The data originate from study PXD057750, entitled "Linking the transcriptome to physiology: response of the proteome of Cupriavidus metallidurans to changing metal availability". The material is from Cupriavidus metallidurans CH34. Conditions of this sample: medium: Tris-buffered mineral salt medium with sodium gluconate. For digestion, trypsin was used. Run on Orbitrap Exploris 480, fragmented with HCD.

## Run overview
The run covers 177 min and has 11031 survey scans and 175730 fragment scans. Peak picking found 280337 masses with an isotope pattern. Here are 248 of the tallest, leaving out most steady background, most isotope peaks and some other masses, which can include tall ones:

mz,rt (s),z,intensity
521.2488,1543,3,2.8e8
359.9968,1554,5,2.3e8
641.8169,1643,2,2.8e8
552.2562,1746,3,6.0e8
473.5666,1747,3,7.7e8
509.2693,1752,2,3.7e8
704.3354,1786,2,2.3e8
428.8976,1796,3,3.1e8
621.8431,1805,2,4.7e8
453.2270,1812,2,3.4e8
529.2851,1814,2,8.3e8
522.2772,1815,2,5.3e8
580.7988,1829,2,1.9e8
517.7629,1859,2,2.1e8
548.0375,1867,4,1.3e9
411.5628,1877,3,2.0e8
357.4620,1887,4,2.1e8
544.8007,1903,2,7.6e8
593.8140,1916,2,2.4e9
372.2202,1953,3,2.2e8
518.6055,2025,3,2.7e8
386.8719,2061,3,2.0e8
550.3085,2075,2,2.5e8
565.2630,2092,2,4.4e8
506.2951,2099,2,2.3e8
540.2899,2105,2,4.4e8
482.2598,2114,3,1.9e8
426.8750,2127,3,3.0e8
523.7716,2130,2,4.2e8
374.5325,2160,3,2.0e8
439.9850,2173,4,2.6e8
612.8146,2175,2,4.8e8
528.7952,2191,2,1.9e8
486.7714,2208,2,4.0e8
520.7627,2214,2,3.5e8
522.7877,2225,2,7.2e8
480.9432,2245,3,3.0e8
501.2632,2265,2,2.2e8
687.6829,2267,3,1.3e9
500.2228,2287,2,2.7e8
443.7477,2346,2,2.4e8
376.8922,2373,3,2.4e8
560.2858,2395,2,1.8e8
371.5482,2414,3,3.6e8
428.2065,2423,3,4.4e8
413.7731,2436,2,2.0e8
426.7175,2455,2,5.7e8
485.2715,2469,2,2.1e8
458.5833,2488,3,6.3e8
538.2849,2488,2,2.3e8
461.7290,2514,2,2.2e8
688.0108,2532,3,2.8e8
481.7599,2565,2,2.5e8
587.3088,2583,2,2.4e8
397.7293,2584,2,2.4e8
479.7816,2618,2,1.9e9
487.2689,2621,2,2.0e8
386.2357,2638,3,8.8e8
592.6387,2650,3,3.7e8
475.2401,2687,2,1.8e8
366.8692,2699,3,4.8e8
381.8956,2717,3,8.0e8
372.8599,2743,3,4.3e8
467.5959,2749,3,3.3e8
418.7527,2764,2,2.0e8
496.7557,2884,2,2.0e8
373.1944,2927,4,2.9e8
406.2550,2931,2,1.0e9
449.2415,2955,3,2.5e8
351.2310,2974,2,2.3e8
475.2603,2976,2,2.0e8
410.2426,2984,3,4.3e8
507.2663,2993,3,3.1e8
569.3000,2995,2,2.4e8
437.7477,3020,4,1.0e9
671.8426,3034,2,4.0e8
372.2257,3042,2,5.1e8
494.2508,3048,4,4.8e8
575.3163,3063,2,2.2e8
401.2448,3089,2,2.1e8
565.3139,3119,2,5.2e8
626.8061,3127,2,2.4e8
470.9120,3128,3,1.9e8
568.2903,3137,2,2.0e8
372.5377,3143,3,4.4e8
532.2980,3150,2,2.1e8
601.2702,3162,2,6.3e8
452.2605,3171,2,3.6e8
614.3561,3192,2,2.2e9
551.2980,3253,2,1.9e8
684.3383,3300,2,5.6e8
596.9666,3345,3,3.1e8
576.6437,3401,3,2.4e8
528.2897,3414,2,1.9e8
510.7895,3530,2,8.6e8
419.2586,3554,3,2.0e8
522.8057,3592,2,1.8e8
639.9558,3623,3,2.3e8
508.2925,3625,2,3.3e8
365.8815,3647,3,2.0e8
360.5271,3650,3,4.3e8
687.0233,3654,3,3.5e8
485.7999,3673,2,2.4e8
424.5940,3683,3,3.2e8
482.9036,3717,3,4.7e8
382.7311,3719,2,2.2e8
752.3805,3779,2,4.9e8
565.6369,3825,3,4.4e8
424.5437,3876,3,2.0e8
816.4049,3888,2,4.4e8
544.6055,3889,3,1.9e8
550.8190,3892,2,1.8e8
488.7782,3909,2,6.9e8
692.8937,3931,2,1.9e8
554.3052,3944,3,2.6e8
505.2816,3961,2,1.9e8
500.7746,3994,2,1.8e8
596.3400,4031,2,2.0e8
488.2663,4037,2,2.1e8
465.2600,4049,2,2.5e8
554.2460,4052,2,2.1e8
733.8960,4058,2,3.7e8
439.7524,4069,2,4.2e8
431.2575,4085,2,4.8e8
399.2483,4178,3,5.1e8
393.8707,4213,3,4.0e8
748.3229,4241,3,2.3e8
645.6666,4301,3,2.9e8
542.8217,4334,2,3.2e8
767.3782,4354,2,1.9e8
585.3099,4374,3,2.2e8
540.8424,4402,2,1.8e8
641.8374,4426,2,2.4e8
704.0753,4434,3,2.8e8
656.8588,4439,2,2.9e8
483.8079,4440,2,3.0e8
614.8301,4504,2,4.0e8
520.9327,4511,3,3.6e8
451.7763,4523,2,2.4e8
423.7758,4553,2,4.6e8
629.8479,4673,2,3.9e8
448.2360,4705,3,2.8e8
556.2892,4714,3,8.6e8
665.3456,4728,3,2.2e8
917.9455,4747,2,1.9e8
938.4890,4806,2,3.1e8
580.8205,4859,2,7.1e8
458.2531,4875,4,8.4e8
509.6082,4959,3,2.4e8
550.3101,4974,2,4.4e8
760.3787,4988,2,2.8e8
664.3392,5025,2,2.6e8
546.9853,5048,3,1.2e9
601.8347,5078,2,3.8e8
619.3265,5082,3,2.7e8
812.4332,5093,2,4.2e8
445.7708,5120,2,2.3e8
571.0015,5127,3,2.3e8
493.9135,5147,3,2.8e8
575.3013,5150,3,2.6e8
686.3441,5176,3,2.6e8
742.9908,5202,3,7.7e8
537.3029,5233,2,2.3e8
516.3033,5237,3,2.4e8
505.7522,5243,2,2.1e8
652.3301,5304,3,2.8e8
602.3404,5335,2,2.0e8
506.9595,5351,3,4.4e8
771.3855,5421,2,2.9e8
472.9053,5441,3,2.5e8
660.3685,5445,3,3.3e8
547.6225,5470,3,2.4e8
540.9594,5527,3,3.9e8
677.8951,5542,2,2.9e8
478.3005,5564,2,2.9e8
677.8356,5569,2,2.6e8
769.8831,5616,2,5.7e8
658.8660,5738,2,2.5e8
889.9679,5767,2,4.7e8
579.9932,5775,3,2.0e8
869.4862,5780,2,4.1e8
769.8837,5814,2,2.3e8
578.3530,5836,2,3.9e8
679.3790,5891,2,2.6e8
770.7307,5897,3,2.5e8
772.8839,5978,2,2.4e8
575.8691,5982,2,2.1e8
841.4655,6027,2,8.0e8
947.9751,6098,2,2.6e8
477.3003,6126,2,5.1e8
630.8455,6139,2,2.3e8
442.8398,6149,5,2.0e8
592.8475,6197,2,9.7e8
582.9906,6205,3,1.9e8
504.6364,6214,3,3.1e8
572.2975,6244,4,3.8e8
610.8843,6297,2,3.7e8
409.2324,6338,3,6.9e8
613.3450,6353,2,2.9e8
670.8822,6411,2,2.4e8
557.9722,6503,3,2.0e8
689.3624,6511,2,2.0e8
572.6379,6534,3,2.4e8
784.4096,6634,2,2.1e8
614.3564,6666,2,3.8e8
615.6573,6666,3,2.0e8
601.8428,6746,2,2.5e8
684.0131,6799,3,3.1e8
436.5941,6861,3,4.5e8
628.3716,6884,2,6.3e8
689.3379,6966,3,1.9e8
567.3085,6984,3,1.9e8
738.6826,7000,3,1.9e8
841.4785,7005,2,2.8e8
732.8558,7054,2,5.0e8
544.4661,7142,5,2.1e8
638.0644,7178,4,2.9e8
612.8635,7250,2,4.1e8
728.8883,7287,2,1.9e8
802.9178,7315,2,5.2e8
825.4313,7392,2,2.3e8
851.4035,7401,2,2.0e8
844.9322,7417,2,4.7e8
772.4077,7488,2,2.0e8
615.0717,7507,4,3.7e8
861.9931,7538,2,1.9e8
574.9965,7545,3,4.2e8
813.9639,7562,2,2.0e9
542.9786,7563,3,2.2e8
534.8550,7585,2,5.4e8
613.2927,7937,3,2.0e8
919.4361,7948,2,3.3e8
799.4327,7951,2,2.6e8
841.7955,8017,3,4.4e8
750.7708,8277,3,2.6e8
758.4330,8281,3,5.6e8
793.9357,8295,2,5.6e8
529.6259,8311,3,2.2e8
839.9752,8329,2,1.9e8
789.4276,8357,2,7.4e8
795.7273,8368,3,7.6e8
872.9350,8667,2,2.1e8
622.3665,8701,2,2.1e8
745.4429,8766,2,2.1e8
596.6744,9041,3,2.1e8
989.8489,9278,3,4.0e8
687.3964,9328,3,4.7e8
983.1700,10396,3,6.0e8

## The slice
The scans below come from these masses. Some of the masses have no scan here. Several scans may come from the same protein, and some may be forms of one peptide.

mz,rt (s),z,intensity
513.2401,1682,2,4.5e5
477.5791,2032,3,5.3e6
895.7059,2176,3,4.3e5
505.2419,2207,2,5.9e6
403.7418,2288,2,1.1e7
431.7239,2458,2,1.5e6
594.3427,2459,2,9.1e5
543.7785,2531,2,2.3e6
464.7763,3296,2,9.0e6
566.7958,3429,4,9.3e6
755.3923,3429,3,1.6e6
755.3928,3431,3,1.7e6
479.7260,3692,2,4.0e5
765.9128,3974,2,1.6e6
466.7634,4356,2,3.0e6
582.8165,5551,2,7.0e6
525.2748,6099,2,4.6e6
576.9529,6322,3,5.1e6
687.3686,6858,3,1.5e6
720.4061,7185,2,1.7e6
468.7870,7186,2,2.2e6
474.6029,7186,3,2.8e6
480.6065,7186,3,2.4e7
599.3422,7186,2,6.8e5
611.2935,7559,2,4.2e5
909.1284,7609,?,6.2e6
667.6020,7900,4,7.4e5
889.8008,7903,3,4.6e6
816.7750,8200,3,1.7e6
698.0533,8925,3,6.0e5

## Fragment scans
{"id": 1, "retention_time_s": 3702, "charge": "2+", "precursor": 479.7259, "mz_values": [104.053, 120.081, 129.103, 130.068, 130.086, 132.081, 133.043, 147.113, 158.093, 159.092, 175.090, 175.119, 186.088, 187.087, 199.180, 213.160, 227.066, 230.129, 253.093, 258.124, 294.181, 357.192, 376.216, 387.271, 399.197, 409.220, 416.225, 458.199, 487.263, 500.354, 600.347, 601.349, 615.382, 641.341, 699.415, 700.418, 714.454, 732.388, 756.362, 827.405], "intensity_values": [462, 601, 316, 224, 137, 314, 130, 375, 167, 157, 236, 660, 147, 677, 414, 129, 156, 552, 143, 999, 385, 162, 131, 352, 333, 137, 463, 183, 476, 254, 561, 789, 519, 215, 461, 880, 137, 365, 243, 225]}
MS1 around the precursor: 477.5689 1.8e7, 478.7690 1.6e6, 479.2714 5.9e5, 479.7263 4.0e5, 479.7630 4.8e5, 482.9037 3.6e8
Marked peaks: 104.053 M immonium; 120.081 F immonium; 158.093 y1-NH3; 175.090 a2; 175.119 y1; 641.341 y5; 756.362 y6; 827.405 y7
Candidate sequences:
1. MADTFFAR, 0.99
Protein: Carbon monoxide dehydrogenase accessory protein (coxG, Q1LRI0)
Another precursor seems to contribute: AWVLAPGSR, charge 2, m/z 478.77; its peaks: 258.124 b2; 357.192 b3; 416.225 y4; 487.263 y5; 600.347 y6; 699.415 y7

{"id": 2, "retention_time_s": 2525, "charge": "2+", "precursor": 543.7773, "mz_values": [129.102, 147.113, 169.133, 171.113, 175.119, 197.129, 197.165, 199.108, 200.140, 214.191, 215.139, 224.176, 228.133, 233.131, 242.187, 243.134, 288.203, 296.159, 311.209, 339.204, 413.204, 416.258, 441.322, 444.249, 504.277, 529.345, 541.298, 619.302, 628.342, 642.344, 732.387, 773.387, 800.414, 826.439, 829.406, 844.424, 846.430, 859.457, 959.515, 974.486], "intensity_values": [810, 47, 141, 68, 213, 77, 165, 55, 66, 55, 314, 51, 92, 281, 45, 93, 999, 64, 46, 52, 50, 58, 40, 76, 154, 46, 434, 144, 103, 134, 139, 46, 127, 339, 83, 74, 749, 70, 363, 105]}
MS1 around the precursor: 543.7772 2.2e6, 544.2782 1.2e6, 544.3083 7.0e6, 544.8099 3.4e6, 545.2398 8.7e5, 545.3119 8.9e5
Marked peaks: 129.102 y1-H2O; 147.113 y1; 215.139 a2; 243.134 b2; 296.159 b3-H2O; 444.249 y4; 541.298 y5; 642.344 y6; 773.387 y7; 844.424 y8
Candidate sequences:
1. ELAMTPPAEK, 0.99
Protein: Extra-cytoplasmic solute receptor protein (bug, Q1LBZ3)
Another precursor seems to contribute: KINIDTDIR, charge 2, m/z 544.31; its peaks: 175.119 y1; 242.187 b2; 288.203 y2; 504.277 y4; 619.302 y5; 732.387 y6; 800.414 b7; 846.430 y7; 959.515 y8

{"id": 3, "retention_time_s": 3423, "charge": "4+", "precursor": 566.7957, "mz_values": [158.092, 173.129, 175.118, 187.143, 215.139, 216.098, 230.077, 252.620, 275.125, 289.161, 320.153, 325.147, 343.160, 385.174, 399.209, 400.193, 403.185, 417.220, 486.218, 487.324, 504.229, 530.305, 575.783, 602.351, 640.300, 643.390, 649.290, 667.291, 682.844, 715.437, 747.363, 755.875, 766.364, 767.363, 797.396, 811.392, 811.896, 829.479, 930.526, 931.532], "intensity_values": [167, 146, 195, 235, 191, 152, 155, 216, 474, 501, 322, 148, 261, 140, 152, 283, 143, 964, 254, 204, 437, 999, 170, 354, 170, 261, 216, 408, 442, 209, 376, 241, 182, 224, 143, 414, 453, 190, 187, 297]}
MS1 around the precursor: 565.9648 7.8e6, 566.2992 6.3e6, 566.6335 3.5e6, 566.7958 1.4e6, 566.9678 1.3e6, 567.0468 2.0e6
Marked peaks: 158.092 y1-NH3; 175.118 y1; 187.143 a2; 215.139 b2; 289.161 y3; 399.209 y4-H2O; 400.193 y4-NH3; 417.220 y4; 486.218 internal DEQI; 530.305 y5; 643.390 y6; 682.844 b12++; 747.363 b13++; 811.392 b14++; 811.896 b14++ isotope
Candidate sequences:
1. LTVSETHREPVDEQILQGGR, 0.90
Protein: Activator of Hsp90 ATPase homologue 1/2-like C-terminal domain-containing protein (Rmet_0702, Q1LQI8)

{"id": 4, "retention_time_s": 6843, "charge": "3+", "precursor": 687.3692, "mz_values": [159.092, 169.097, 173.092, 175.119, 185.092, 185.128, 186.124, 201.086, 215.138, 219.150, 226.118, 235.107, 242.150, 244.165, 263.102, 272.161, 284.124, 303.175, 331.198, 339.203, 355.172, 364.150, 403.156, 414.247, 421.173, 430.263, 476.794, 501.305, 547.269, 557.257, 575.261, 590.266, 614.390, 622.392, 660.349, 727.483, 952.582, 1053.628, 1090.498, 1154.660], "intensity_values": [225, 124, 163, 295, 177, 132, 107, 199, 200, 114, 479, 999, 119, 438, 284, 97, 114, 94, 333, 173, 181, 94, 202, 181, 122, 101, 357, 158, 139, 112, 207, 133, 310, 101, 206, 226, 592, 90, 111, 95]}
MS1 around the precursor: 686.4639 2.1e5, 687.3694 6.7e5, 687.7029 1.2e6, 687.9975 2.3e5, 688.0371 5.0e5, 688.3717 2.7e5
Marked peaks: 173.092 internal TA; 185.092 internal SP; 185.128 internal IA; 201.086 internal AE; 226.118 internal PQ; 235.107 a2; 242.150 y5-H2O++; 244.165 y2; 263.102 b2; 272.161 internal TGI; 331.198 y3; 339.203 internal PQI; 364.150 b3; 403.156 b4-H2O; 421.173 b4; 430.263 y4; 476.794 y9++; 501.305 y5; 614.390 y6; 622.392 internal PQIIAV; 952.582 y9; 1053.628 y10; 1090.498 b11-H2O
Candidate sequences:
1. DFTGIAETATTPQIIAVSPK, 0.99
Protein: Extra-cytoplasmic solute receptor protein (bug, Q1LBZ3)

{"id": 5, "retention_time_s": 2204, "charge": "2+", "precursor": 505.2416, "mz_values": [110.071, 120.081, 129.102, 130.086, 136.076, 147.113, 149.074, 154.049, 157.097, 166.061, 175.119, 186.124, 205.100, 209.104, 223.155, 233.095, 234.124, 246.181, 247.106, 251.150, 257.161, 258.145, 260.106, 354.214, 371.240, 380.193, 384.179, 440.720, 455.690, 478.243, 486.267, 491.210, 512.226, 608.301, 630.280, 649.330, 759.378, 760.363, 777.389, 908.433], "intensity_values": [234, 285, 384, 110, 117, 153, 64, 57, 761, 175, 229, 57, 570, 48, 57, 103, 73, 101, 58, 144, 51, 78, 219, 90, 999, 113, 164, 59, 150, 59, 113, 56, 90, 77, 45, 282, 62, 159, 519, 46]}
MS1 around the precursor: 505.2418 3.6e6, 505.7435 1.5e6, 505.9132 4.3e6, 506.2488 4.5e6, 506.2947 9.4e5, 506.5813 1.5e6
Marked peaks: 136.076 Y immonium; 175.119 y1; 205.100 a2; 233.095 b2; 257.161 y2-NH3; 260.106 internal MQ; 354.214 y3-NH3; 371.240 y3; 380.193 y6-H2O++; 486.267 y4; 649.330 y5; 759.378 y6-H2O; 760.363 y6-NH3; 777.389 y6; 908.433 y7
Candidate sequences:
1. TMQYDPVR, 0.99
Protein: Extra-cytoplasmic solute receptor protein (bug, Q1LBZ3)

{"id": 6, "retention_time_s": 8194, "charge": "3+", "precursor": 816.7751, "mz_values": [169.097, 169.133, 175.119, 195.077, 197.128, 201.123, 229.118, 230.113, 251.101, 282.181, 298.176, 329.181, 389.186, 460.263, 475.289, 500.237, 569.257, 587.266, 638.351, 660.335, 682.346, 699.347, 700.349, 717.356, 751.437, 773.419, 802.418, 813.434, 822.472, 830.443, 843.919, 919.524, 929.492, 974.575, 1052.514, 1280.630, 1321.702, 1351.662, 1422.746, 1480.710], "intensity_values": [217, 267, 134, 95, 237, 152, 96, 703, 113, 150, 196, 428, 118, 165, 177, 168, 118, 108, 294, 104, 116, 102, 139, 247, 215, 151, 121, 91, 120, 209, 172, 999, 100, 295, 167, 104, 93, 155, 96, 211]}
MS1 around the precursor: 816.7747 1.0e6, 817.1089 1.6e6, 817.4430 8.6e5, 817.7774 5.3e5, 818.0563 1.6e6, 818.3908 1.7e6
Marked peaks: 169.097 internal PA; 169.133 internal PV-CO; 197.128 internal PV; 201.123 internal IS; 230.113 b2; 282.181 internal LPA; 298.176 internal PVT; 329.181 b3; 389.186 internal ISGM; 460.263 y8++; 475.289 y4; 500.237 internal PVTSD; 587.266 internal PVTSDS; 638.351 y5; 660.335 internal PAIYTN; 699.347 b7-H2O; 717.356 b7; 751.437 y6; 822.472 y7; 830.443 b8; 919.524 y8; 1321.702 y12; 1422.746 y13
Candidate sequences:
1. TQVISGMIPVTSDSLPAIYTNIK, 0.99
Protein: Extra-cytoplasmic solute receptor protein (bug, Q1LBZ3)

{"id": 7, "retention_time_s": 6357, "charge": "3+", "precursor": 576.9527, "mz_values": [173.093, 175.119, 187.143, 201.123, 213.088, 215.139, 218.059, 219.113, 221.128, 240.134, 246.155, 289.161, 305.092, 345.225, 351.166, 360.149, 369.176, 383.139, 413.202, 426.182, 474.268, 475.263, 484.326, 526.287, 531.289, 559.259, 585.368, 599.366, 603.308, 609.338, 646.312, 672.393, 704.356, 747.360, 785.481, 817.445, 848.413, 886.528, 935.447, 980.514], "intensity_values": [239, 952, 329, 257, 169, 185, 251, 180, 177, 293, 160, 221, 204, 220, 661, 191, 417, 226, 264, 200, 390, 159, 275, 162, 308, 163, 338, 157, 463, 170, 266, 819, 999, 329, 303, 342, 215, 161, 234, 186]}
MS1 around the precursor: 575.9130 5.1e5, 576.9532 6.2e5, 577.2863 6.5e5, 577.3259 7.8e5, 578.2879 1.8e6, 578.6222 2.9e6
Marked peaks: 173.093 b2; 175.119 y1; 246.155 y2; 345.225 y3; 474.268 y4; 559.259 b5-H2O; 603.308 y5; 704.356 y6; 817.445 y7; 980.514 y8
Candidate sequences:
1. TAEQFTAYLTEEVAR, 0.99
Protein: Extra-cytoplasmic solute receptor protein (bug, Q1LBZ3)

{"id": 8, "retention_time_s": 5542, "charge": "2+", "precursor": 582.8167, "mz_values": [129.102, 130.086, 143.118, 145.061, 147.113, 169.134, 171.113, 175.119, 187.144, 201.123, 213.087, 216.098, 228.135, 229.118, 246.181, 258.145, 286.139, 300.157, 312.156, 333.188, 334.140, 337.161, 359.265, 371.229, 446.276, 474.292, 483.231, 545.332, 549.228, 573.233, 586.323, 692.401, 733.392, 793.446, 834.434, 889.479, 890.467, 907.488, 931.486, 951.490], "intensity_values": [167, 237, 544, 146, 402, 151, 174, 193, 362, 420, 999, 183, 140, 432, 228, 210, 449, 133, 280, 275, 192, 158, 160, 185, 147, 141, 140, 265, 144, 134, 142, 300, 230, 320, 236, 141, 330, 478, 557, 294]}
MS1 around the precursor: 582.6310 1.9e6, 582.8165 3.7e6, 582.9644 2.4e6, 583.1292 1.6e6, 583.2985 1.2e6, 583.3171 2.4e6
Marked peaks: 129.102 y1-H2O; 130.086 y1-NH3; 145.061 b2; 147.113 y1; 246.181 y2; 258.145 b3; 300.157 internal ADL; 334.140 internal FAD; 359.265 y3; 474.292 y4; 545.332 y5; 692.401 y6; 793.446 y7; 889.479 y8-H2O; 890.467 y8-NH3; 907.488 y8
Candidate sequences:
1. SGINTFADLVK, 0.99
Protein: Extra-cytoplasmic solute receptor protein (bug, Q1LBZ3)

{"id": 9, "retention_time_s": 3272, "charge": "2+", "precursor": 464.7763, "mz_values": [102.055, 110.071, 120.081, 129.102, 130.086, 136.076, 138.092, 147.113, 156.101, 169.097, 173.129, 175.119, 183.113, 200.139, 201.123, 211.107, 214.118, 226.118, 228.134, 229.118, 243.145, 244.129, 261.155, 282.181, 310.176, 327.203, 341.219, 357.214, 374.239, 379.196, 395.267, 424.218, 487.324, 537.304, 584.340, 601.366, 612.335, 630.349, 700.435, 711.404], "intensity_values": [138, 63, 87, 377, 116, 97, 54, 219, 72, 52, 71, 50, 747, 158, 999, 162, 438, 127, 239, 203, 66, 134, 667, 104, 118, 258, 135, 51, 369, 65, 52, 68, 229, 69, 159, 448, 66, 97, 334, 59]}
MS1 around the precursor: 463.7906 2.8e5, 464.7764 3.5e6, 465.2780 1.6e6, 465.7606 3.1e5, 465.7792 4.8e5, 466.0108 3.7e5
Marked peaks: 102.055 a1; 129.102 y1-H2O; 130.086 y1-NH3; 147.113 y1; 200.139 internal NL-CO; 201.123 a2; 211.107 b2-H2O; 214.118 internal VN; 228.134 internal NL; 229.118 b2; 243.145 y2-H2O; 244.129 y2-NH3; 261.155 y2; 310.176 b3-H2O; 327.203 internal VNL; 341.219 internal NLL; 357.214 y3-NH3; 374.239 y3; 424.218 b4-H2O; 487.324 y4; 537.304 b5-H2O; 584.340 y5-NH3; 601.366 y5; 700.435 y6
Candidate sequences:
1. EVVNLLNK, 0.99
Protein: Extra-cytoplasmic solute receptor protein (bug, Q1LBZ3)

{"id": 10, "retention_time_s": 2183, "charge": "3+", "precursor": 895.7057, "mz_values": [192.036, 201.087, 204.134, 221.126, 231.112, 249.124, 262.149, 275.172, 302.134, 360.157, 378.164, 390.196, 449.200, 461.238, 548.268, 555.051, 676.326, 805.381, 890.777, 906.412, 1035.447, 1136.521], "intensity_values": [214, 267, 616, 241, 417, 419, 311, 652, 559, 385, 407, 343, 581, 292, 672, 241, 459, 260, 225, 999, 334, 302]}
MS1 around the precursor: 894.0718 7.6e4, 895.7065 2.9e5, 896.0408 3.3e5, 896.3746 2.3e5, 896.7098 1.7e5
Marked peaks: 201.087 internal EA; 204.134 y2; 221.126 a2; 231.112 b2-H2O; 249.124 b2; 275.172 y3; 302.134 internal TEA; 360.157 b3-H2O; 378.164 b3; 390.196 y4; 449.200 b4; 461.238 y5; 548.268 b5; 676.326 y7; 805.381 y8; 906.412 y9; 1035.447 y10; 1136.521 y11
Candidate sequences:
1. FTEAVGGGGANEDDDNTETEQSADAGK, 0.99
Protein: Carbon monoxide dehydrogenase accessory protein (coxG, Q1LRI0)

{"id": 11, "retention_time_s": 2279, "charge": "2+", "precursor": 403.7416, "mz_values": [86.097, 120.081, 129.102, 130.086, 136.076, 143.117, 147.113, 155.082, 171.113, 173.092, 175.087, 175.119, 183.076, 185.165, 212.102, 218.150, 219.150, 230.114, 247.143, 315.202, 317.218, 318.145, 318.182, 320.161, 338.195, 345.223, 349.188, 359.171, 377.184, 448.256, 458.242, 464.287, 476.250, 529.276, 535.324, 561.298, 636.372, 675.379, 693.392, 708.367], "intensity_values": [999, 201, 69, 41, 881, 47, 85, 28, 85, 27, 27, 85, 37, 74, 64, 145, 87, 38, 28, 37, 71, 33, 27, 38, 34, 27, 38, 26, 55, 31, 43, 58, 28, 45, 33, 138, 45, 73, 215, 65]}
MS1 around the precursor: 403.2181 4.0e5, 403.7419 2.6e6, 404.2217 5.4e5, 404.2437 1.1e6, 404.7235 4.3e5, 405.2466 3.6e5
Marked peaks: 86.097 L/I immonium; 120.081 F immonium; 129.102 y1-H2O; 130.086 y1-NH3; 143.117 a2; 147.113 y1; 155.082 internal TA-H2O; 171.113 b2; 173.092 internal TA; 212.102 internal GTA-H2O; 218.150 y2; 219.150 internal FV-CO; 230.114 internal GTA; 247.143 internal FV; 317.218 y3; 318.182 internal AFV; 320.161 internal TAF; 338.195 y7-H2O++; 377.184 internal GTAF; 464.287 y4; 535.324 y5; 636.372 y6; 675.379 y7-H2O; 693.392 y7
Candidate sequences:
1. IGTAFVAK, 0.99
Protein: Extra-cytoplasmic solute receptor protein (bug, Q1LBZ3)

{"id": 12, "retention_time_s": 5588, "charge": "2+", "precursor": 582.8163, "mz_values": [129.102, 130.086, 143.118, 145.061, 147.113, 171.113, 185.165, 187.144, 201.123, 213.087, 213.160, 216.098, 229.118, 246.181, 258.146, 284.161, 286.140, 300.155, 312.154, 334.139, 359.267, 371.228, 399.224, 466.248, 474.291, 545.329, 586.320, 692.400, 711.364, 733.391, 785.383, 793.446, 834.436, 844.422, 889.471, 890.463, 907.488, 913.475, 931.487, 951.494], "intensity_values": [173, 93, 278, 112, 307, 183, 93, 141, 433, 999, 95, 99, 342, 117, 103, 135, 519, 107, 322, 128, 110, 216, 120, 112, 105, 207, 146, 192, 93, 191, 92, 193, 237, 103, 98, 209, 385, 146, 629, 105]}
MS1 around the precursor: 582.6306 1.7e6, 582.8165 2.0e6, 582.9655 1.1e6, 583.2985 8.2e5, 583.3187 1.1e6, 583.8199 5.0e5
The same precursor as scan 8. Recurring here: that scan's y1, y2, y3, y4, y5, y6, y7 and y8.
Marked peaks: 129.102 y1-H2O; 130.086 y1-NH3; 145.061 b2; 147.113 y1; 246.181 y2; 258.146 b3; 300.155 internal ADL; 334.139 internal FAD; 359.267 y3; 399.224 internal ADLV; 474.291 y4; 545.329 y5; 692.400 y6; 793.446 y7; 889.471 y8-H2O; 890.463 y8-NH3; 907.488 y8
Candidate sequences:
1. SGINTFADLVK, 0.99
Protein: Extra-cytoplasmic solute receptor protein (bug, Q1LBZ3)

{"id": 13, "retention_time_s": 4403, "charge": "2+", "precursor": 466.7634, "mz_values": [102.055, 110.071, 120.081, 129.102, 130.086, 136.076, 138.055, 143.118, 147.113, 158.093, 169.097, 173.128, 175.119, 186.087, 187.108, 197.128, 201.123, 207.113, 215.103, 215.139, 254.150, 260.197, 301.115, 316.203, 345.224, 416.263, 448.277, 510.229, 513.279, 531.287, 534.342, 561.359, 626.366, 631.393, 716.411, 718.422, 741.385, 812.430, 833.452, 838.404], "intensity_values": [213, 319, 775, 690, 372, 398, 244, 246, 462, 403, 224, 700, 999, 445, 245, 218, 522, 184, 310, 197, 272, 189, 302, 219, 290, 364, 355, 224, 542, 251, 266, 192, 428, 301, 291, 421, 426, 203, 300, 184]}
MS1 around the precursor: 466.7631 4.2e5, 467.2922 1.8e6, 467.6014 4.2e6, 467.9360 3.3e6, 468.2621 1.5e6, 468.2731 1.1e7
Marked peaks: 120.081 F immonium; 158.093 y1-NH3; 175.119 y1; 187.108 a2; 215.103 b2; 316.203 y5++; 534.342 y4; 631.393 y5; 718.422 y6; 833.452 y7
Candidate sequences:
1. VDSPFVLR, 0.99
Protein: Activator of Hsp90 ATPase homologue 1/2-like C-terminal domain-containing protein (Rmet_0702, Q1LQI8)
Another precursor seems to contribute: SLDHGISGALTSLK, charge 3, m/z 466.92; its peaks: 147.113 y1; 201.123 b2; 260.197 y2; 448.277 y4; 510.229 b5; 561.359 y5; 838.404 b9

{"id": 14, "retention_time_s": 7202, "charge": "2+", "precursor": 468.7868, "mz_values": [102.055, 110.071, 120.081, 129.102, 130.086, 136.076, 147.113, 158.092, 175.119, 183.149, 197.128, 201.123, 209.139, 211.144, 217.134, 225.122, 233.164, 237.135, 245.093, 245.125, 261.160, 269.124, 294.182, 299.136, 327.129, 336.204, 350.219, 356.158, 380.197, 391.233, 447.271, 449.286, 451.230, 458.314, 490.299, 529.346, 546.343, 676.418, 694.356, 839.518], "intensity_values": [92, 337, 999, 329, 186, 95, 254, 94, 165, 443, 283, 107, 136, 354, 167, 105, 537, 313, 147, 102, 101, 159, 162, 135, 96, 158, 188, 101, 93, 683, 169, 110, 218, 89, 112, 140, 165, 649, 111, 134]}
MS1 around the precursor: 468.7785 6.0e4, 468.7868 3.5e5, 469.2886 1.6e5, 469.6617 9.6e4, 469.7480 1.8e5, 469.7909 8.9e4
Marked peaks: 110.071 H immonium; 120.081 F immonium; 129.102 y1-H2O; 130.086 y1-NH3; 147.113 y1; 183.149 a2; 197.128 internal VP; 209.139 internal VH-CO; 211.144 b2; 237.135 internal VH; 294.182 y2; 336.204 internal VHV; 350.219 internal LVH; 391.233 y3; 447.271 b4; 449.286 internal LVHV; 490.299 y4; 546.343 b5; 839.518 y7
Candidate sequences:
1. PLVHVPFK, 0.99
Protein: Extra-cytoplasmic solute receptor protein (bug, Q1LBZ3)

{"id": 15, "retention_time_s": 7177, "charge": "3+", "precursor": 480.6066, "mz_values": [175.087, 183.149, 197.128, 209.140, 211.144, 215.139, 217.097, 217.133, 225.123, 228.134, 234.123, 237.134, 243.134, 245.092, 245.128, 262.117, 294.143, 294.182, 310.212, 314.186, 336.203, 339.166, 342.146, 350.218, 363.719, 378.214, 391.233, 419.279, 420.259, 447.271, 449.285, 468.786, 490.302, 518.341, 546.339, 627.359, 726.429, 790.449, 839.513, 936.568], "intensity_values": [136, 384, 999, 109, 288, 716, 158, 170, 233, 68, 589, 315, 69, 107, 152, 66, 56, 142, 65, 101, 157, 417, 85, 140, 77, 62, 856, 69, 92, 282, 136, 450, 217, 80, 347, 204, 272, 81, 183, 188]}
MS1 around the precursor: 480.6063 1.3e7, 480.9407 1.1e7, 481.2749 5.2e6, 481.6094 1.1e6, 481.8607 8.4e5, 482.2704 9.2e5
Compared with scan 14, this peptide measures about 503.24 Da heavier. The two peak together, so the shorter may have broken off the longer in the ion source. Shared peaks include scan 14's y2, y3, y4 and y7.
Marked peaks: 183.149 internal PL-CO; 197.128 internal VP; 209.140 internal VH-CO; 211.144 internal PL; 215.139 a2; 217.133 internal FP-CO; 225.123 b2-H2O; 228.134 internal LN; 234.123 internal NF-CO; 237.134 internal VH; 243.134 b2; 245.128 internal FP; 262.117 internal NF; 294.182 y2; 310.212 internal PLV; 314.186 y5++; 336.203 internal VHV; 339.166 b3-H2O; 350.218 internal LVH; 363.719 y6++; 391.233 y3; 420.259 y7++; 447.271 internal PLVH; 449.285 internal LVHV; 468.786 y8++; 490.302 y4; 546.339 internal PLVHV; 627.359 y5; 726.429 y6; 839.513 y7; 936.568 y8
Candidate sequences:
1. ELNFPLVHVPFK, 0.99
Protein: Extra-cytoplasmic solute receptor protein (bug, Q1LBZ3)

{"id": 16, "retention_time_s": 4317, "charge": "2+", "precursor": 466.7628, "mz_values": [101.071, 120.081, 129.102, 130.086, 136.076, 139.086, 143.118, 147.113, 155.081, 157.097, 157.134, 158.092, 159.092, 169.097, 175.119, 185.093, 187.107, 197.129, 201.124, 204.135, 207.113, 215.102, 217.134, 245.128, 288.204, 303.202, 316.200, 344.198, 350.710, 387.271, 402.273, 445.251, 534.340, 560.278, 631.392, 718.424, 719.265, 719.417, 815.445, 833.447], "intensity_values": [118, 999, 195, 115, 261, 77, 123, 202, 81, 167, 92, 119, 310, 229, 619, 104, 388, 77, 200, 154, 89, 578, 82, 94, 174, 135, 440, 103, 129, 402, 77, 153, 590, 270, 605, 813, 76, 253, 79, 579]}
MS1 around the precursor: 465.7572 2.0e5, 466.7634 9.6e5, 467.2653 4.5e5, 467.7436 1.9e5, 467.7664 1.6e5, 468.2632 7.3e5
The same precursor as scan 13. Shared peaks include that scan's b2, y1, y4, y5, y5++, y6 and y7.
Marked peaks: 120.081 F immonium; 157.097 internal SP-CO; 158.092 y1-NH3; 175.119 y1; 185.093 internal SP; 187.107 a2; 215.102 b2; 217.134 internal PF-CO; 245.128 internal PF; 288.204 y2; 316.200 y5++; 344.198 internal PFV; 350.710 y6-H2O++; 387.271 y3; 534.340 y4; 631.392 y5; 718.424 y6; 815.445 y7-H2O; 833.447 y7
Candidate sequences:
1. VDSPFVLR, 0.99
Protein: Activator of Hsp90 ATPase homologue 1/2-like C-terminal domain-containing protein (Rmet_0702, Q1LQI8)

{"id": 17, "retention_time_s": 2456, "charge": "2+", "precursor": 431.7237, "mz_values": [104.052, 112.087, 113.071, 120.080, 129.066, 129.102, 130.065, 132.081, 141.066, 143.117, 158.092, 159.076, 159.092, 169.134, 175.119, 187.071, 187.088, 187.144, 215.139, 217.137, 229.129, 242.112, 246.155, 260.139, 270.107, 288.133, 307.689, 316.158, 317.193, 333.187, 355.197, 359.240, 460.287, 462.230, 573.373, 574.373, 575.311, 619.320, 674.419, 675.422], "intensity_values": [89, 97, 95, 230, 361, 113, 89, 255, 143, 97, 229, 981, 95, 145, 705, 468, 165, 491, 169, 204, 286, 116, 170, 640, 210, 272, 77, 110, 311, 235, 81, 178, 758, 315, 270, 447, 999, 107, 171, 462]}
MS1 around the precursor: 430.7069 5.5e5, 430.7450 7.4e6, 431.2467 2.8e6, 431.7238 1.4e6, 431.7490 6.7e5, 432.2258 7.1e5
Marked peaks: 112.087 R-NH3 immonium; 158.092 y1-NH3; 159.092 W immonium; 175.119 y1; 260.139 a2; 288.133 b2; 316.158 y3-NH3; 333.187 y3; 462.230 y4; 575.311 y5
Candidate sequences:
1. TWLETGR, 0.98
Protein: Activator of Hsp90 ATPase homologue 1/2-like C-terminal domain-containing protein (Rmet_0702, Q1LQI8)
Another precursor seems to contribute: DATLTIAR, charge 2, m/z 430.75; its peaks: 187.071 b2; 246.155 y2; 359.240 y3; 460.287 y4; 573.373 y5; 674.419 y6

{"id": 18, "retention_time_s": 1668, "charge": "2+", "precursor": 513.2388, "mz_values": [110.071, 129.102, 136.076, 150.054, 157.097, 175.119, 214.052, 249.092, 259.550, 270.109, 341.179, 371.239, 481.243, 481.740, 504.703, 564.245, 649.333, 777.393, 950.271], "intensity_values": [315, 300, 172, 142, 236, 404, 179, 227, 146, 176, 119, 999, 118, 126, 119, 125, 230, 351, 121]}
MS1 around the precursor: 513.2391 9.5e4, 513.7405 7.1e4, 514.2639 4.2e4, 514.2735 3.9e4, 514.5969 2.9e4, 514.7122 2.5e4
Relative to scan 5, the neutral mass is about 15.99 Da heavier. The peaks in common include that scan's y1, y3, y5 and y6. Shifted by that mass: scan 5's b2 to 249.092.
Marked peaks: 136.076 Y immonium; 175.119 y1; 249.092 b2; 371.239 y3; 481.243 precursor-CH4SO++; 481.740 precursor-CH4SO++ isotope; 649.333 y5; 777.393 y6
Candidate sequences:
1. TM[Oxidation]QYDPVR, 0.98
Protein: Extra-cytoplasmic solute receptor protein (bug, Q1LBZ3)

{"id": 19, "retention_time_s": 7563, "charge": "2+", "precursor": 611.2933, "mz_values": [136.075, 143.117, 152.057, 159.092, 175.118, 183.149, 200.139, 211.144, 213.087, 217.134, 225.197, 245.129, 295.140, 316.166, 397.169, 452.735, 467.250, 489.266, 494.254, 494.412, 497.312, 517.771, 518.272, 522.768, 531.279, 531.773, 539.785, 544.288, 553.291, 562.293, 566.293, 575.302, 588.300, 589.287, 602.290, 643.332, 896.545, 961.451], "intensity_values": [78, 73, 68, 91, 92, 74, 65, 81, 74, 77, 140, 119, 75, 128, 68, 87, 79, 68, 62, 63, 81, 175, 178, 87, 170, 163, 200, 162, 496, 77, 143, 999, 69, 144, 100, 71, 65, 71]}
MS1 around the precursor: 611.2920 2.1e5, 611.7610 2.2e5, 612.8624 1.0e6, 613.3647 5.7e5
Marked peaks: no ion series assigned
Candidate sequences: no confident match

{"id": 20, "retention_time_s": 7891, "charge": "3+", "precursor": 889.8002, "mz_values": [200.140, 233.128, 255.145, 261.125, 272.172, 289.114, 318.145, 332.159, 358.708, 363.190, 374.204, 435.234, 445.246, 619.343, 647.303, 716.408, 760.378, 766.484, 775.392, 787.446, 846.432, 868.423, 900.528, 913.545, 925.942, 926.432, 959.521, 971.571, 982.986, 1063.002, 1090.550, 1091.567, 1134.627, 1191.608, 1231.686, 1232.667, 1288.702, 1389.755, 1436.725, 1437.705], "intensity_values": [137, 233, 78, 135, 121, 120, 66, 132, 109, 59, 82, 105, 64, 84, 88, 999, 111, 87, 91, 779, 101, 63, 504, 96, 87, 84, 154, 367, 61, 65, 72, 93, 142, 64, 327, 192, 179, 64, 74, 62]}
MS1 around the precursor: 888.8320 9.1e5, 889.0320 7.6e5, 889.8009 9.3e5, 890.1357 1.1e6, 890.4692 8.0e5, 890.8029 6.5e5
Marked peaks: 200.140 b2; 233.128 internal PY-CO; 255.145 y2-NH3; 261.125 internal PY; 272.172 y2; 318.145 internal GPY; 332.159 internal PYA; 358.708 y6++; 435.234 y3; 445.246 internal PYAI; 647.303 internal PDGYTL; 716.408 y6; 787.446 y7; 846.432 b8; 900.528 y8; 959.521 b9; 971.571 y9; 1090.550 b10; 1091.567 y20-NH3++; 1134.627 y10; 1191.608 b11; 1231.686 y11; 1288.702 y12; 1389.755 y13; 1436.725 b14
Candidate sequences:
1. AKPDGYTLLMTSTGPYAIAPALYPR, 0.99
Protein: Extra-cytoplasmic solute receptor protein (bug, Q1LBZ3)

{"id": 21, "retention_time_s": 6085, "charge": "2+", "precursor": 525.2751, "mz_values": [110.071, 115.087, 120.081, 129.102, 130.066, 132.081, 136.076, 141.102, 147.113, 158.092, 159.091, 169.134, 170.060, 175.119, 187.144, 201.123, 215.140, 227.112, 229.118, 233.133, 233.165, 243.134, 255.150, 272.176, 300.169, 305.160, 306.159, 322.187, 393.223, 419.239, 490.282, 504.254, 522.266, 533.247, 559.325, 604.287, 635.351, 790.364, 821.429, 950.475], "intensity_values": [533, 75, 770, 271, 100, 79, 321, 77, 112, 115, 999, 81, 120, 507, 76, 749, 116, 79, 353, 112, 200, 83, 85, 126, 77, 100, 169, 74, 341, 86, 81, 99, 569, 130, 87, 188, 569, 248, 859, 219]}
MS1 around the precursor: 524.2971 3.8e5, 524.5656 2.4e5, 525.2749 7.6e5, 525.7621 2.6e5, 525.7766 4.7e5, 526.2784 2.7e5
Marked peaks: 120.081 F immonium; 158.092 y1-NH3; 159.091 W immonium; 175.119 y1; 201.123 a2; 215.140 internal LE-CO; 229.118 b2; 243.134 internal LE; 272.176 internal WL-CO; 300.169 internal WL; 305.160 y2-NH3; 322.187 y2; 393.223 y3; 504.254 y4-H2O; 522.266 y4; 635.351 y5; 821.429 y6; 950.475 y7
Candidate sequences:
1. VEWLEAFR, 0.99
Protein: Activator of Hsp90 ATPase homologue 1/2-like C-terminal domain-containing protein (Rmet_0702, Q1LQI8)

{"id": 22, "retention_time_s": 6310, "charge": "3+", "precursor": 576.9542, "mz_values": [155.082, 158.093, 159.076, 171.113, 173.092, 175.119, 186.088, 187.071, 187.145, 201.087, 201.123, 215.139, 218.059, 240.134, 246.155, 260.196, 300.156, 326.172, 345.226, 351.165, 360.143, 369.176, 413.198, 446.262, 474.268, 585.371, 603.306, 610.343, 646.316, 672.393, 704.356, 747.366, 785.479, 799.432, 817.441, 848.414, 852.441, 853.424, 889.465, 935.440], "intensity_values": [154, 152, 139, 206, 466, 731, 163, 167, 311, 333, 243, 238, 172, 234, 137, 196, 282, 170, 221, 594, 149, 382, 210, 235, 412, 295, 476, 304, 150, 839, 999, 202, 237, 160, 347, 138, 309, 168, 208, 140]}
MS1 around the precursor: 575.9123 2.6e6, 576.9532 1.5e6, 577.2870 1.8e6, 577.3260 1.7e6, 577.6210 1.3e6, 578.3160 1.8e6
Same precursor as scan 7. The peaks in common include scan 7's b2, y1, y2, y3, y4, y5, y6 and y7.
Marked peaks: 155.082 b2-H2O; 158.093 y1-NH3; 173.092 b2; 175.119 y1; 246.155 y2; 300.156 internal EVA; 345.226 y3; 474.268 y4; 603.306 y5; 704.356 y6; 799.432 y7-H2O; 817.441 y7
Candidate sequences:
1. TAEQFTAYLTEEVAR, 0.99
Protein: Extra-cytoplasmic solute receptor protein (bug, Q1LBZ3)

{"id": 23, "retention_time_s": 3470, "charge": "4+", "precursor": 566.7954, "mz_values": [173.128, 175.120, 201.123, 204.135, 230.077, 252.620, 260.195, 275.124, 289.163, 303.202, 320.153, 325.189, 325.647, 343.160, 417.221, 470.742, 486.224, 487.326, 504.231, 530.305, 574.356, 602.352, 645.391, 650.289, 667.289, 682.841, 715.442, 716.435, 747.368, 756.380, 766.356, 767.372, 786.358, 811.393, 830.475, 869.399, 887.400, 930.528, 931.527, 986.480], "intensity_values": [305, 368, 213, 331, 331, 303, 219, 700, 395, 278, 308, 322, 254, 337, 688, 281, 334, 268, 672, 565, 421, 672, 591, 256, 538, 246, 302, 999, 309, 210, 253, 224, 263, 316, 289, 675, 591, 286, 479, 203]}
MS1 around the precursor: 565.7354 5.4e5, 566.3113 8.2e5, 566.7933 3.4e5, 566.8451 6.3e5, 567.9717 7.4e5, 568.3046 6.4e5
Same precursor as scan 3. The peaks in common include scan 3's b12++, b13++, b14++, y1, y3, y4 and y5.
Marked peaks: 175.120 y1; 289.163 y3; 417.221 y4; 530.305 y5; 682.841 b12++; 747.368 b13++; 811.393 b14++
Candidate sequences:
1. LTVSETHREPVDEQILQGGR, 0.90
Protein: Activator of Hsp90 ATPase homologue 1/2-like C-terminal domain-containing protein (Rmet_0702, Q1LQI8)

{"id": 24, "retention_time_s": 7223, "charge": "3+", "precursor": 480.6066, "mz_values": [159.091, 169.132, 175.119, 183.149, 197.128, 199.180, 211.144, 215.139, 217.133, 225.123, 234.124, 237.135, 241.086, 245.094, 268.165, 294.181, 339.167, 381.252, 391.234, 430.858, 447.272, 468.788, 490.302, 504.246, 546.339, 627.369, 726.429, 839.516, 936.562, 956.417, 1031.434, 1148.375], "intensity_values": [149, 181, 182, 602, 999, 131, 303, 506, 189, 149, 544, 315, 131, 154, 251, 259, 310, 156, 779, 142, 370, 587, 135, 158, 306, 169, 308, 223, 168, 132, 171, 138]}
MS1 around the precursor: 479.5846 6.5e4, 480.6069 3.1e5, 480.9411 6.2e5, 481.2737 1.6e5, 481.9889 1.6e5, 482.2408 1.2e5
The same precursor as scan 15. Shared peaks include scan 15's y2, y3, y4, y6, y7, y8 and y8++.
Marked peaks: 169.132 internal VP-CO; 183.149 internal PL-CO; 197.128 internal VP; 211.144 internal PL; 215.139 a2; 225.123 b2-H2O; 237.135 internal VH; 294.181 y2; 339.167 b3-H2O; 391.234 y3; 447.272 internal PLVH; 468.788 y8++; 490.302 y4; 504.246 b4; 546.339 internal PLVHV; 726.429 y6; 839.516 y7; 936.562 y8
Candidate sequences:
1. ELNFPLVHVPFK, 0.99
Protein: Extra-cytoplasmic solute receptor protein (bug, Q1LBZ3)

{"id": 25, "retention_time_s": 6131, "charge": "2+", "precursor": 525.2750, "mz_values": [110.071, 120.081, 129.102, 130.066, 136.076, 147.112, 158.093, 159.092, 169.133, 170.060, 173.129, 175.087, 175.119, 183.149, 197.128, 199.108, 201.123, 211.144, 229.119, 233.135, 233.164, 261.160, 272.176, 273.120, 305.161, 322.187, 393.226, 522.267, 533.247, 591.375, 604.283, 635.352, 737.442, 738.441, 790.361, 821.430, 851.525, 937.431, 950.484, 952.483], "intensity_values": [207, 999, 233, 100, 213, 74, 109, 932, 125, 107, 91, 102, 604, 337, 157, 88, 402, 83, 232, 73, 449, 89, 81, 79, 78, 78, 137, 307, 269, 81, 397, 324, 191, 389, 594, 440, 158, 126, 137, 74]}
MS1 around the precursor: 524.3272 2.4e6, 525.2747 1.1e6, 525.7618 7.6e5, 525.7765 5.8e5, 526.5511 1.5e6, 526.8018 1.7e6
The same precursor as scan 21. Recurring here: scan 21's b2, y1, y2, y3, y4, y5 and y6.
Marked peaks: 120.081 F immonium; 158.093 y1-NH3; 159.092 W immonium; 175.119 y1; 201.123 a2; 229.119 b2; 305.161 y2-NH3; 322.187 y2; 393.226 y3; 522.267 y4; 635.352 y5; 821.430 y6
Candidate sequences:
1. VEWLEAFR, 0.99
Protein: Activator of Hsp90 ATPase homologue 1/2-like C-terminal domain-containing protein (Rmet_0702, Q1LQI8)

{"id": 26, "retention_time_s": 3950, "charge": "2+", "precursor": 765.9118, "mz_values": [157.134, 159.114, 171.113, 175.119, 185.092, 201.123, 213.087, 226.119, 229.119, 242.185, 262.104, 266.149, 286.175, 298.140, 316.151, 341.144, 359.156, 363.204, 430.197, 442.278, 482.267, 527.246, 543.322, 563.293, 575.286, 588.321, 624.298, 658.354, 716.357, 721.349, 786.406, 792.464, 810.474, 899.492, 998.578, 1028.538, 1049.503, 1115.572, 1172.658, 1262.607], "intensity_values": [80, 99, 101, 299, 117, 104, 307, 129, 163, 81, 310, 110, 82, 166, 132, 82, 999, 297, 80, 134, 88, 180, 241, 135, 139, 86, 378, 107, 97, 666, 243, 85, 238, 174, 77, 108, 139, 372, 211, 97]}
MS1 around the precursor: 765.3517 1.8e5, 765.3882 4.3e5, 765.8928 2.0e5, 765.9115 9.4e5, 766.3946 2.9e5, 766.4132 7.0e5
Marked peaks: 185.092 internal PD-CO; 213.087 internal PD; 226.119 internal PQ; 242.185 b2; 262.104 y2; 266.149 internal PPA; 341.144 y3-H2O; 359.156 y3; 363.204 internal PPPA; 430.197 y4; 527.246 y5; 624.298 y6; 721.349 y7; 792.464 b7-H2O; 810.474 b7; 1172.658 b11
Candidate sequences:
1. LKLETPQPPPAPDQ, 0.99
Protein: Activator of Hsp90 ATPase homologue 1/2-like C-terminal domain-containing protein (Rmet_0702, Q1LQI8)

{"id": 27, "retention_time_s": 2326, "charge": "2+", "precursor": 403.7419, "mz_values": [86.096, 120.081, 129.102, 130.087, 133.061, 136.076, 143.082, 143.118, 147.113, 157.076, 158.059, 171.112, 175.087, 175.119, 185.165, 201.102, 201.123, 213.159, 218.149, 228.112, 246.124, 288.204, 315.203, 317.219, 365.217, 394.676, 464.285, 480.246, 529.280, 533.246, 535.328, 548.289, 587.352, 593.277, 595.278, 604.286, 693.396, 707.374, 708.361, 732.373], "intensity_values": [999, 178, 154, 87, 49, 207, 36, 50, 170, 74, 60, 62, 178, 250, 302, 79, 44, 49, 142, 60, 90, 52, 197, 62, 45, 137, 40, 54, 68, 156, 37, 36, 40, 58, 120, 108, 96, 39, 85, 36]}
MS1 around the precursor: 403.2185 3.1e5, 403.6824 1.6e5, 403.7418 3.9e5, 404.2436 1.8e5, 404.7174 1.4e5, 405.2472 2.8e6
Same precursor as scan 11. Shared peaks include scan 11's b2, y1, y2, y3, y4, y5 and y7.
Marked peaks: 86.096 L/I immonium; 120.081 F immonium; 129.102 y1-H2O; 130.087 y1-NH3; 143.118 a2; 147.113 y1; 171.112 b2; 201.123 y2-NH3; 218.149 y2; 317.219 y3; 464.285 y4; 535.328 y5; 693.396 y7
Candidate sequences:
1. IGTAFVAK, 0.99
Protein: Extra-cytoplasmic solute receptor protein (bug, Q1LBZ3)

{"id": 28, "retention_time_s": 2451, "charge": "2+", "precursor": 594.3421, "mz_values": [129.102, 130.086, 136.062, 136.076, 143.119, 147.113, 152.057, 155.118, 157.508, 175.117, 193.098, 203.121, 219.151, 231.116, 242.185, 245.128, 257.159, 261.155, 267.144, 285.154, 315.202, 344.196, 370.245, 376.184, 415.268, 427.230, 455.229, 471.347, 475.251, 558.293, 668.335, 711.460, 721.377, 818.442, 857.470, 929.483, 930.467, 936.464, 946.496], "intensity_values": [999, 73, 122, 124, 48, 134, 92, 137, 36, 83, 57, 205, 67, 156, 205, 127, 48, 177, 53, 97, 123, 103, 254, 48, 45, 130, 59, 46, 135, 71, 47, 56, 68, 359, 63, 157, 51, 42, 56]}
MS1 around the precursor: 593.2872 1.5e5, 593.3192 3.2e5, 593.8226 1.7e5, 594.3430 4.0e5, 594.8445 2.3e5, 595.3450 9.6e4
Marked peaks: 129.102 y1-H2O; 130.086 y1-NH3; 147.113 y1; 242.185 b2; 261.155 y2; 344.196 internal PFV; 370.245 b3; 376.184 y3; 475.251 y4; 558.293 internal PFVVD; 818.442 y7; 929.483 y8-NH3; 946.496 y8
Candidate sequences:
1. LKQPFVVDNK, 0.99
Protein: Extra-cytoplasmic solute receptor protein (bug, Q1LBZ3)

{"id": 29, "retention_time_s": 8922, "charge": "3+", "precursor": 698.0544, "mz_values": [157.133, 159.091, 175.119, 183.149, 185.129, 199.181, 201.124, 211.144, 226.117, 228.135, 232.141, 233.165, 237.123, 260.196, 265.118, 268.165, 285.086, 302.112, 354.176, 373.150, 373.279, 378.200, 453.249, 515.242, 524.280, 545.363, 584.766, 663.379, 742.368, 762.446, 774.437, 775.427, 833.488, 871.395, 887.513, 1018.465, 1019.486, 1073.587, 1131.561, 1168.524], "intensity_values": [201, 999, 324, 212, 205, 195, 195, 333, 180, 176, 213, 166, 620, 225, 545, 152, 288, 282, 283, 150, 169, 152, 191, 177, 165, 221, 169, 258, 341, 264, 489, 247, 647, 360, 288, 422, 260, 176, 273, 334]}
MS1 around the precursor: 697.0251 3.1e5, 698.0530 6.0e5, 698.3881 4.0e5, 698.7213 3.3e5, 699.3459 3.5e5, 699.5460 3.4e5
Marked peaks: 159.091 W immonium; 183.149 a2; 211.144 b2; 260.196 y2; 354.176 internal PQQ; 373.150 internal AWD; 373.279 y3; 524.280 internal PQQVA; 545.363 y5; 663.379 b6; 762.446 b7; 774.437 y7; 833.488 b8; 887.513 y8; 1073.587 y10
Candidate sequences:
1. LPVPQQVAWDALNDTALLK, 0.99
Protein: Carbon monoxide dehydrogenase accessory protein (coxG, Q1LRI0)

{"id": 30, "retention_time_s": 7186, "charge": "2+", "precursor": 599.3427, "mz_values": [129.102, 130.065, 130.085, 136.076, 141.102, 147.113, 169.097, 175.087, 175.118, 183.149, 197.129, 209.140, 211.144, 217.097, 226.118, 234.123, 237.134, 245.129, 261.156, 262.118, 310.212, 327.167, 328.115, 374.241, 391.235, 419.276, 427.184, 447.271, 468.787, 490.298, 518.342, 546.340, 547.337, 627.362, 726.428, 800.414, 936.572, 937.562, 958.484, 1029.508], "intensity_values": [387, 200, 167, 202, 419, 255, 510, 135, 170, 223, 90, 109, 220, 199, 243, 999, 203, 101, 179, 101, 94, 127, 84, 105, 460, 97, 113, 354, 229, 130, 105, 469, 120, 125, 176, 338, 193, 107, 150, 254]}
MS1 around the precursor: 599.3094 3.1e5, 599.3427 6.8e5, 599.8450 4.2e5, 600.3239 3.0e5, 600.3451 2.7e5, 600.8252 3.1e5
Relative to scan 15, the neutral mass is about 242.13 Da lighter. The two peak together, so the shorter may have broken off the longer in the ion source. Shared peaks include scan 15's y3, y4, y5, y6, y8 and y8++.
Marked peaks: 129.102 y1-H2O; 130.085 y1-NH3; 147.113 y1; 234.123 a2; 262.118 b2; 310.212 internal PLV; 391.235 y3; 447.271 internal PLVH; 468.787 y8++; 490.298 y4; 546.340 internal PLVHV; 627.362 y5; 726.428 y6; 936.572 y8
Candidate sequences:
1. NFPLVHVPFK, 0.99
Protein: Extra-cytoplasmic solute receptor protein (bug, Q1LBZ3)

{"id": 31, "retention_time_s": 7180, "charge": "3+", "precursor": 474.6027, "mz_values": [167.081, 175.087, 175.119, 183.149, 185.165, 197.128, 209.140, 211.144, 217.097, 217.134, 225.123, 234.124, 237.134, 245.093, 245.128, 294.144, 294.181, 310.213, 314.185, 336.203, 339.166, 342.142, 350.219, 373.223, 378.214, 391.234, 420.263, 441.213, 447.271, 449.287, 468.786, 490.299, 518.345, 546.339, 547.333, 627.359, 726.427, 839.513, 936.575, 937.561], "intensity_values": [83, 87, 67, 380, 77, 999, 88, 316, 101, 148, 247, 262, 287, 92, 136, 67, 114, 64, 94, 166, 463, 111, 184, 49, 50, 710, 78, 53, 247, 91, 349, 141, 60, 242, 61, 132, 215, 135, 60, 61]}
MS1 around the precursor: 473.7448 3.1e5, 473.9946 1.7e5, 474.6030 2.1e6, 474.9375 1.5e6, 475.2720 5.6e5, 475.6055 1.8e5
Against scan 15, the neutral mass is about 18.01 Da lighter. The peaks in common include that scan's y4, y5, y5++, y6, y7, y7++, y8 and y8++. Moved by the same mass: that scan's b2 to 225.123.
Marked peaks: 183.149 internal PL-CO; 197.128 a2; 209.140 internal VH-CO; 211.144 internal PL; 217.134 internal FP-CO; 225.123 b2; 237.134 internal VH; 245.128 internal FP; 294.181 y2; 310.213 internal PLV; 314.185 y5++; 336.203 internal VHV; 339.166 b3; 350.219 internal LVH; 373.223 y3-H2O; 391.234 y3; 420.263 y7++; 447.271 internal PLVH; 449.287 internal LVHV; 468.786 y8++; 490.299 y4; 546.339 internal PLVHV; 627.359 y5; 726.427 y6; 839.513 y7; 936.575 y8
Candidate sequences:
1. [Glu->pyro-Glu]-ELNFPLVHVPFK, 0.70
Protein: Extra-cytoplasmic solute receptor protein (bug, Q1LBZ3), if the peptide is right

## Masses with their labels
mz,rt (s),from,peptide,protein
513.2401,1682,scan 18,TM[Oxidation]QYDPVR,bug
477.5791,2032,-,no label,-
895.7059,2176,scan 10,FTEAVGGGGANEDDDNTETEQSADAGK,coxG
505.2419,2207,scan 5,TMQYDPVR,bug
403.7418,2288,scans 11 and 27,IGTAFVAK,bug
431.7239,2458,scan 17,TWLETGR,Activator of Hsp90 ATPase homologue 1/2-like C-terminal domain-containing protein (Q1LQI8)
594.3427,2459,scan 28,LKQPFVVDNK,bug
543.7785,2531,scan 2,ELAMTPPAEK,bug
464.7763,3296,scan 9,EVVNLLNK,bug
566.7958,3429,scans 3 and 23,LTVSETHREPVDEQILQGGR,Activator of Hsp90 ATPase homologue 1/2-like C-terminal domain-containing protein (Q1LQI8)
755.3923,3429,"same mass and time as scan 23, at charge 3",LTVSETHREPVDEQILQGGR,Activator of Hsp90 ATPase homologue 1/2-like C-terminal domain-containing protein (Q1LQI8)
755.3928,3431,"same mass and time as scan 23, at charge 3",LTVSETHREPVDEQILQGGR,Activator of Hsp90 ATPase homologue 1/2-like C-terminal domain-containing protein (Q1LQI8)
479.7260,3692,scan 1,MADTFFAR,coxG
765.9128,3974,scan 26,LKLETPQPPPAPDQ,Activator of Hsp90 ATPase homologue 1/2-like C-terminal domain-containing protein (Q1LQI8)
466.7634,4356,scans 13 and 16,VDSPFVLR,Activator of Hsp90 ATPase homologue 1/2-like C-terminal domain-containing protein (Q1LQI8)
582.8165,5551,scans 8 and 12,SGINTFADLVK,bug
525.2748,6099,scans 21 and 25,VEWLEAFR,Activator of Hsp90 ATPase homologue 1/2-like C-terminal domain-containing protein (Q1LQI8)
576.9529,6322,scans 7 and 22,TAEQFTAYLTEEVAR,bug
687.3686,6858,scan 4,DFTGIAETATTPQIIAVSPK,bug
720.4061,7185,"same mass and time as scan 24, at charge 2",ELNFPLVHVPFK,bug
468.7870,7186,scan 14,PLVHVPFK,bug
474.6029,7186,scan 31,[Glu->pyro-Glu]-ELNFPLVHVPFK (uncertain),"bug, if the peptide is right"
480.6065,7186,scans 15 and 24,ELNFPLVHVPFK,bug
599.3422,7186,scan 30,NFPLVHVPFK,bug
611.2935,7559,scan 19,no label,-
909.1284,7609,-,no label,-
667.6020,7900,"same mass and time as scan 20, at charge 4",AKPDGYTLLMTSTGPYAIAPALYPR,bug
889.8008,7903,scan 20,AKPDGYTLLMTSTGPYAIAPALYPR,bug
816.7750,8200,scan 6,TQVISGMIPVTSDSLPAIYTNIK,bug
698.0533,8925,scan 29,LPVPQQVAWDALNDTALLK,coxG

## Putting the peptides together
- Scans 1, 10 and 29: 3 peptides of Carbon monoxide dehydrogenase accessory protein (coxG, Q1LRI0). These scans cover residues 7-25 and 130-164 of its 187 residues.
- Scans 2, 4, 5, 6, 7, 8, 9, 11, 12, 14, 15, 18, 20, 22, 24, 27, 28 and 30: 13 peptides of Extra-cytoplasmic solute receptor protein (bug, Q1LBZ3). These scans cover residues 60-69, 76-147, 175-186, 193-215, 264-271 and 288-312 of its 327 residues. Scan 31 may belong here too.
- Scans 3, 13, 16, 17, 21, 23, 25 and 26: 5 peptides of Activator of Hsp90 ATPase homologue 1/2-like C-terminal domain-containing protein (Rmet_0702, Q1LQI8). These scans cover residues 44-51, 78-85, 106-125, 137-143 and 145-158 of its 158 residues.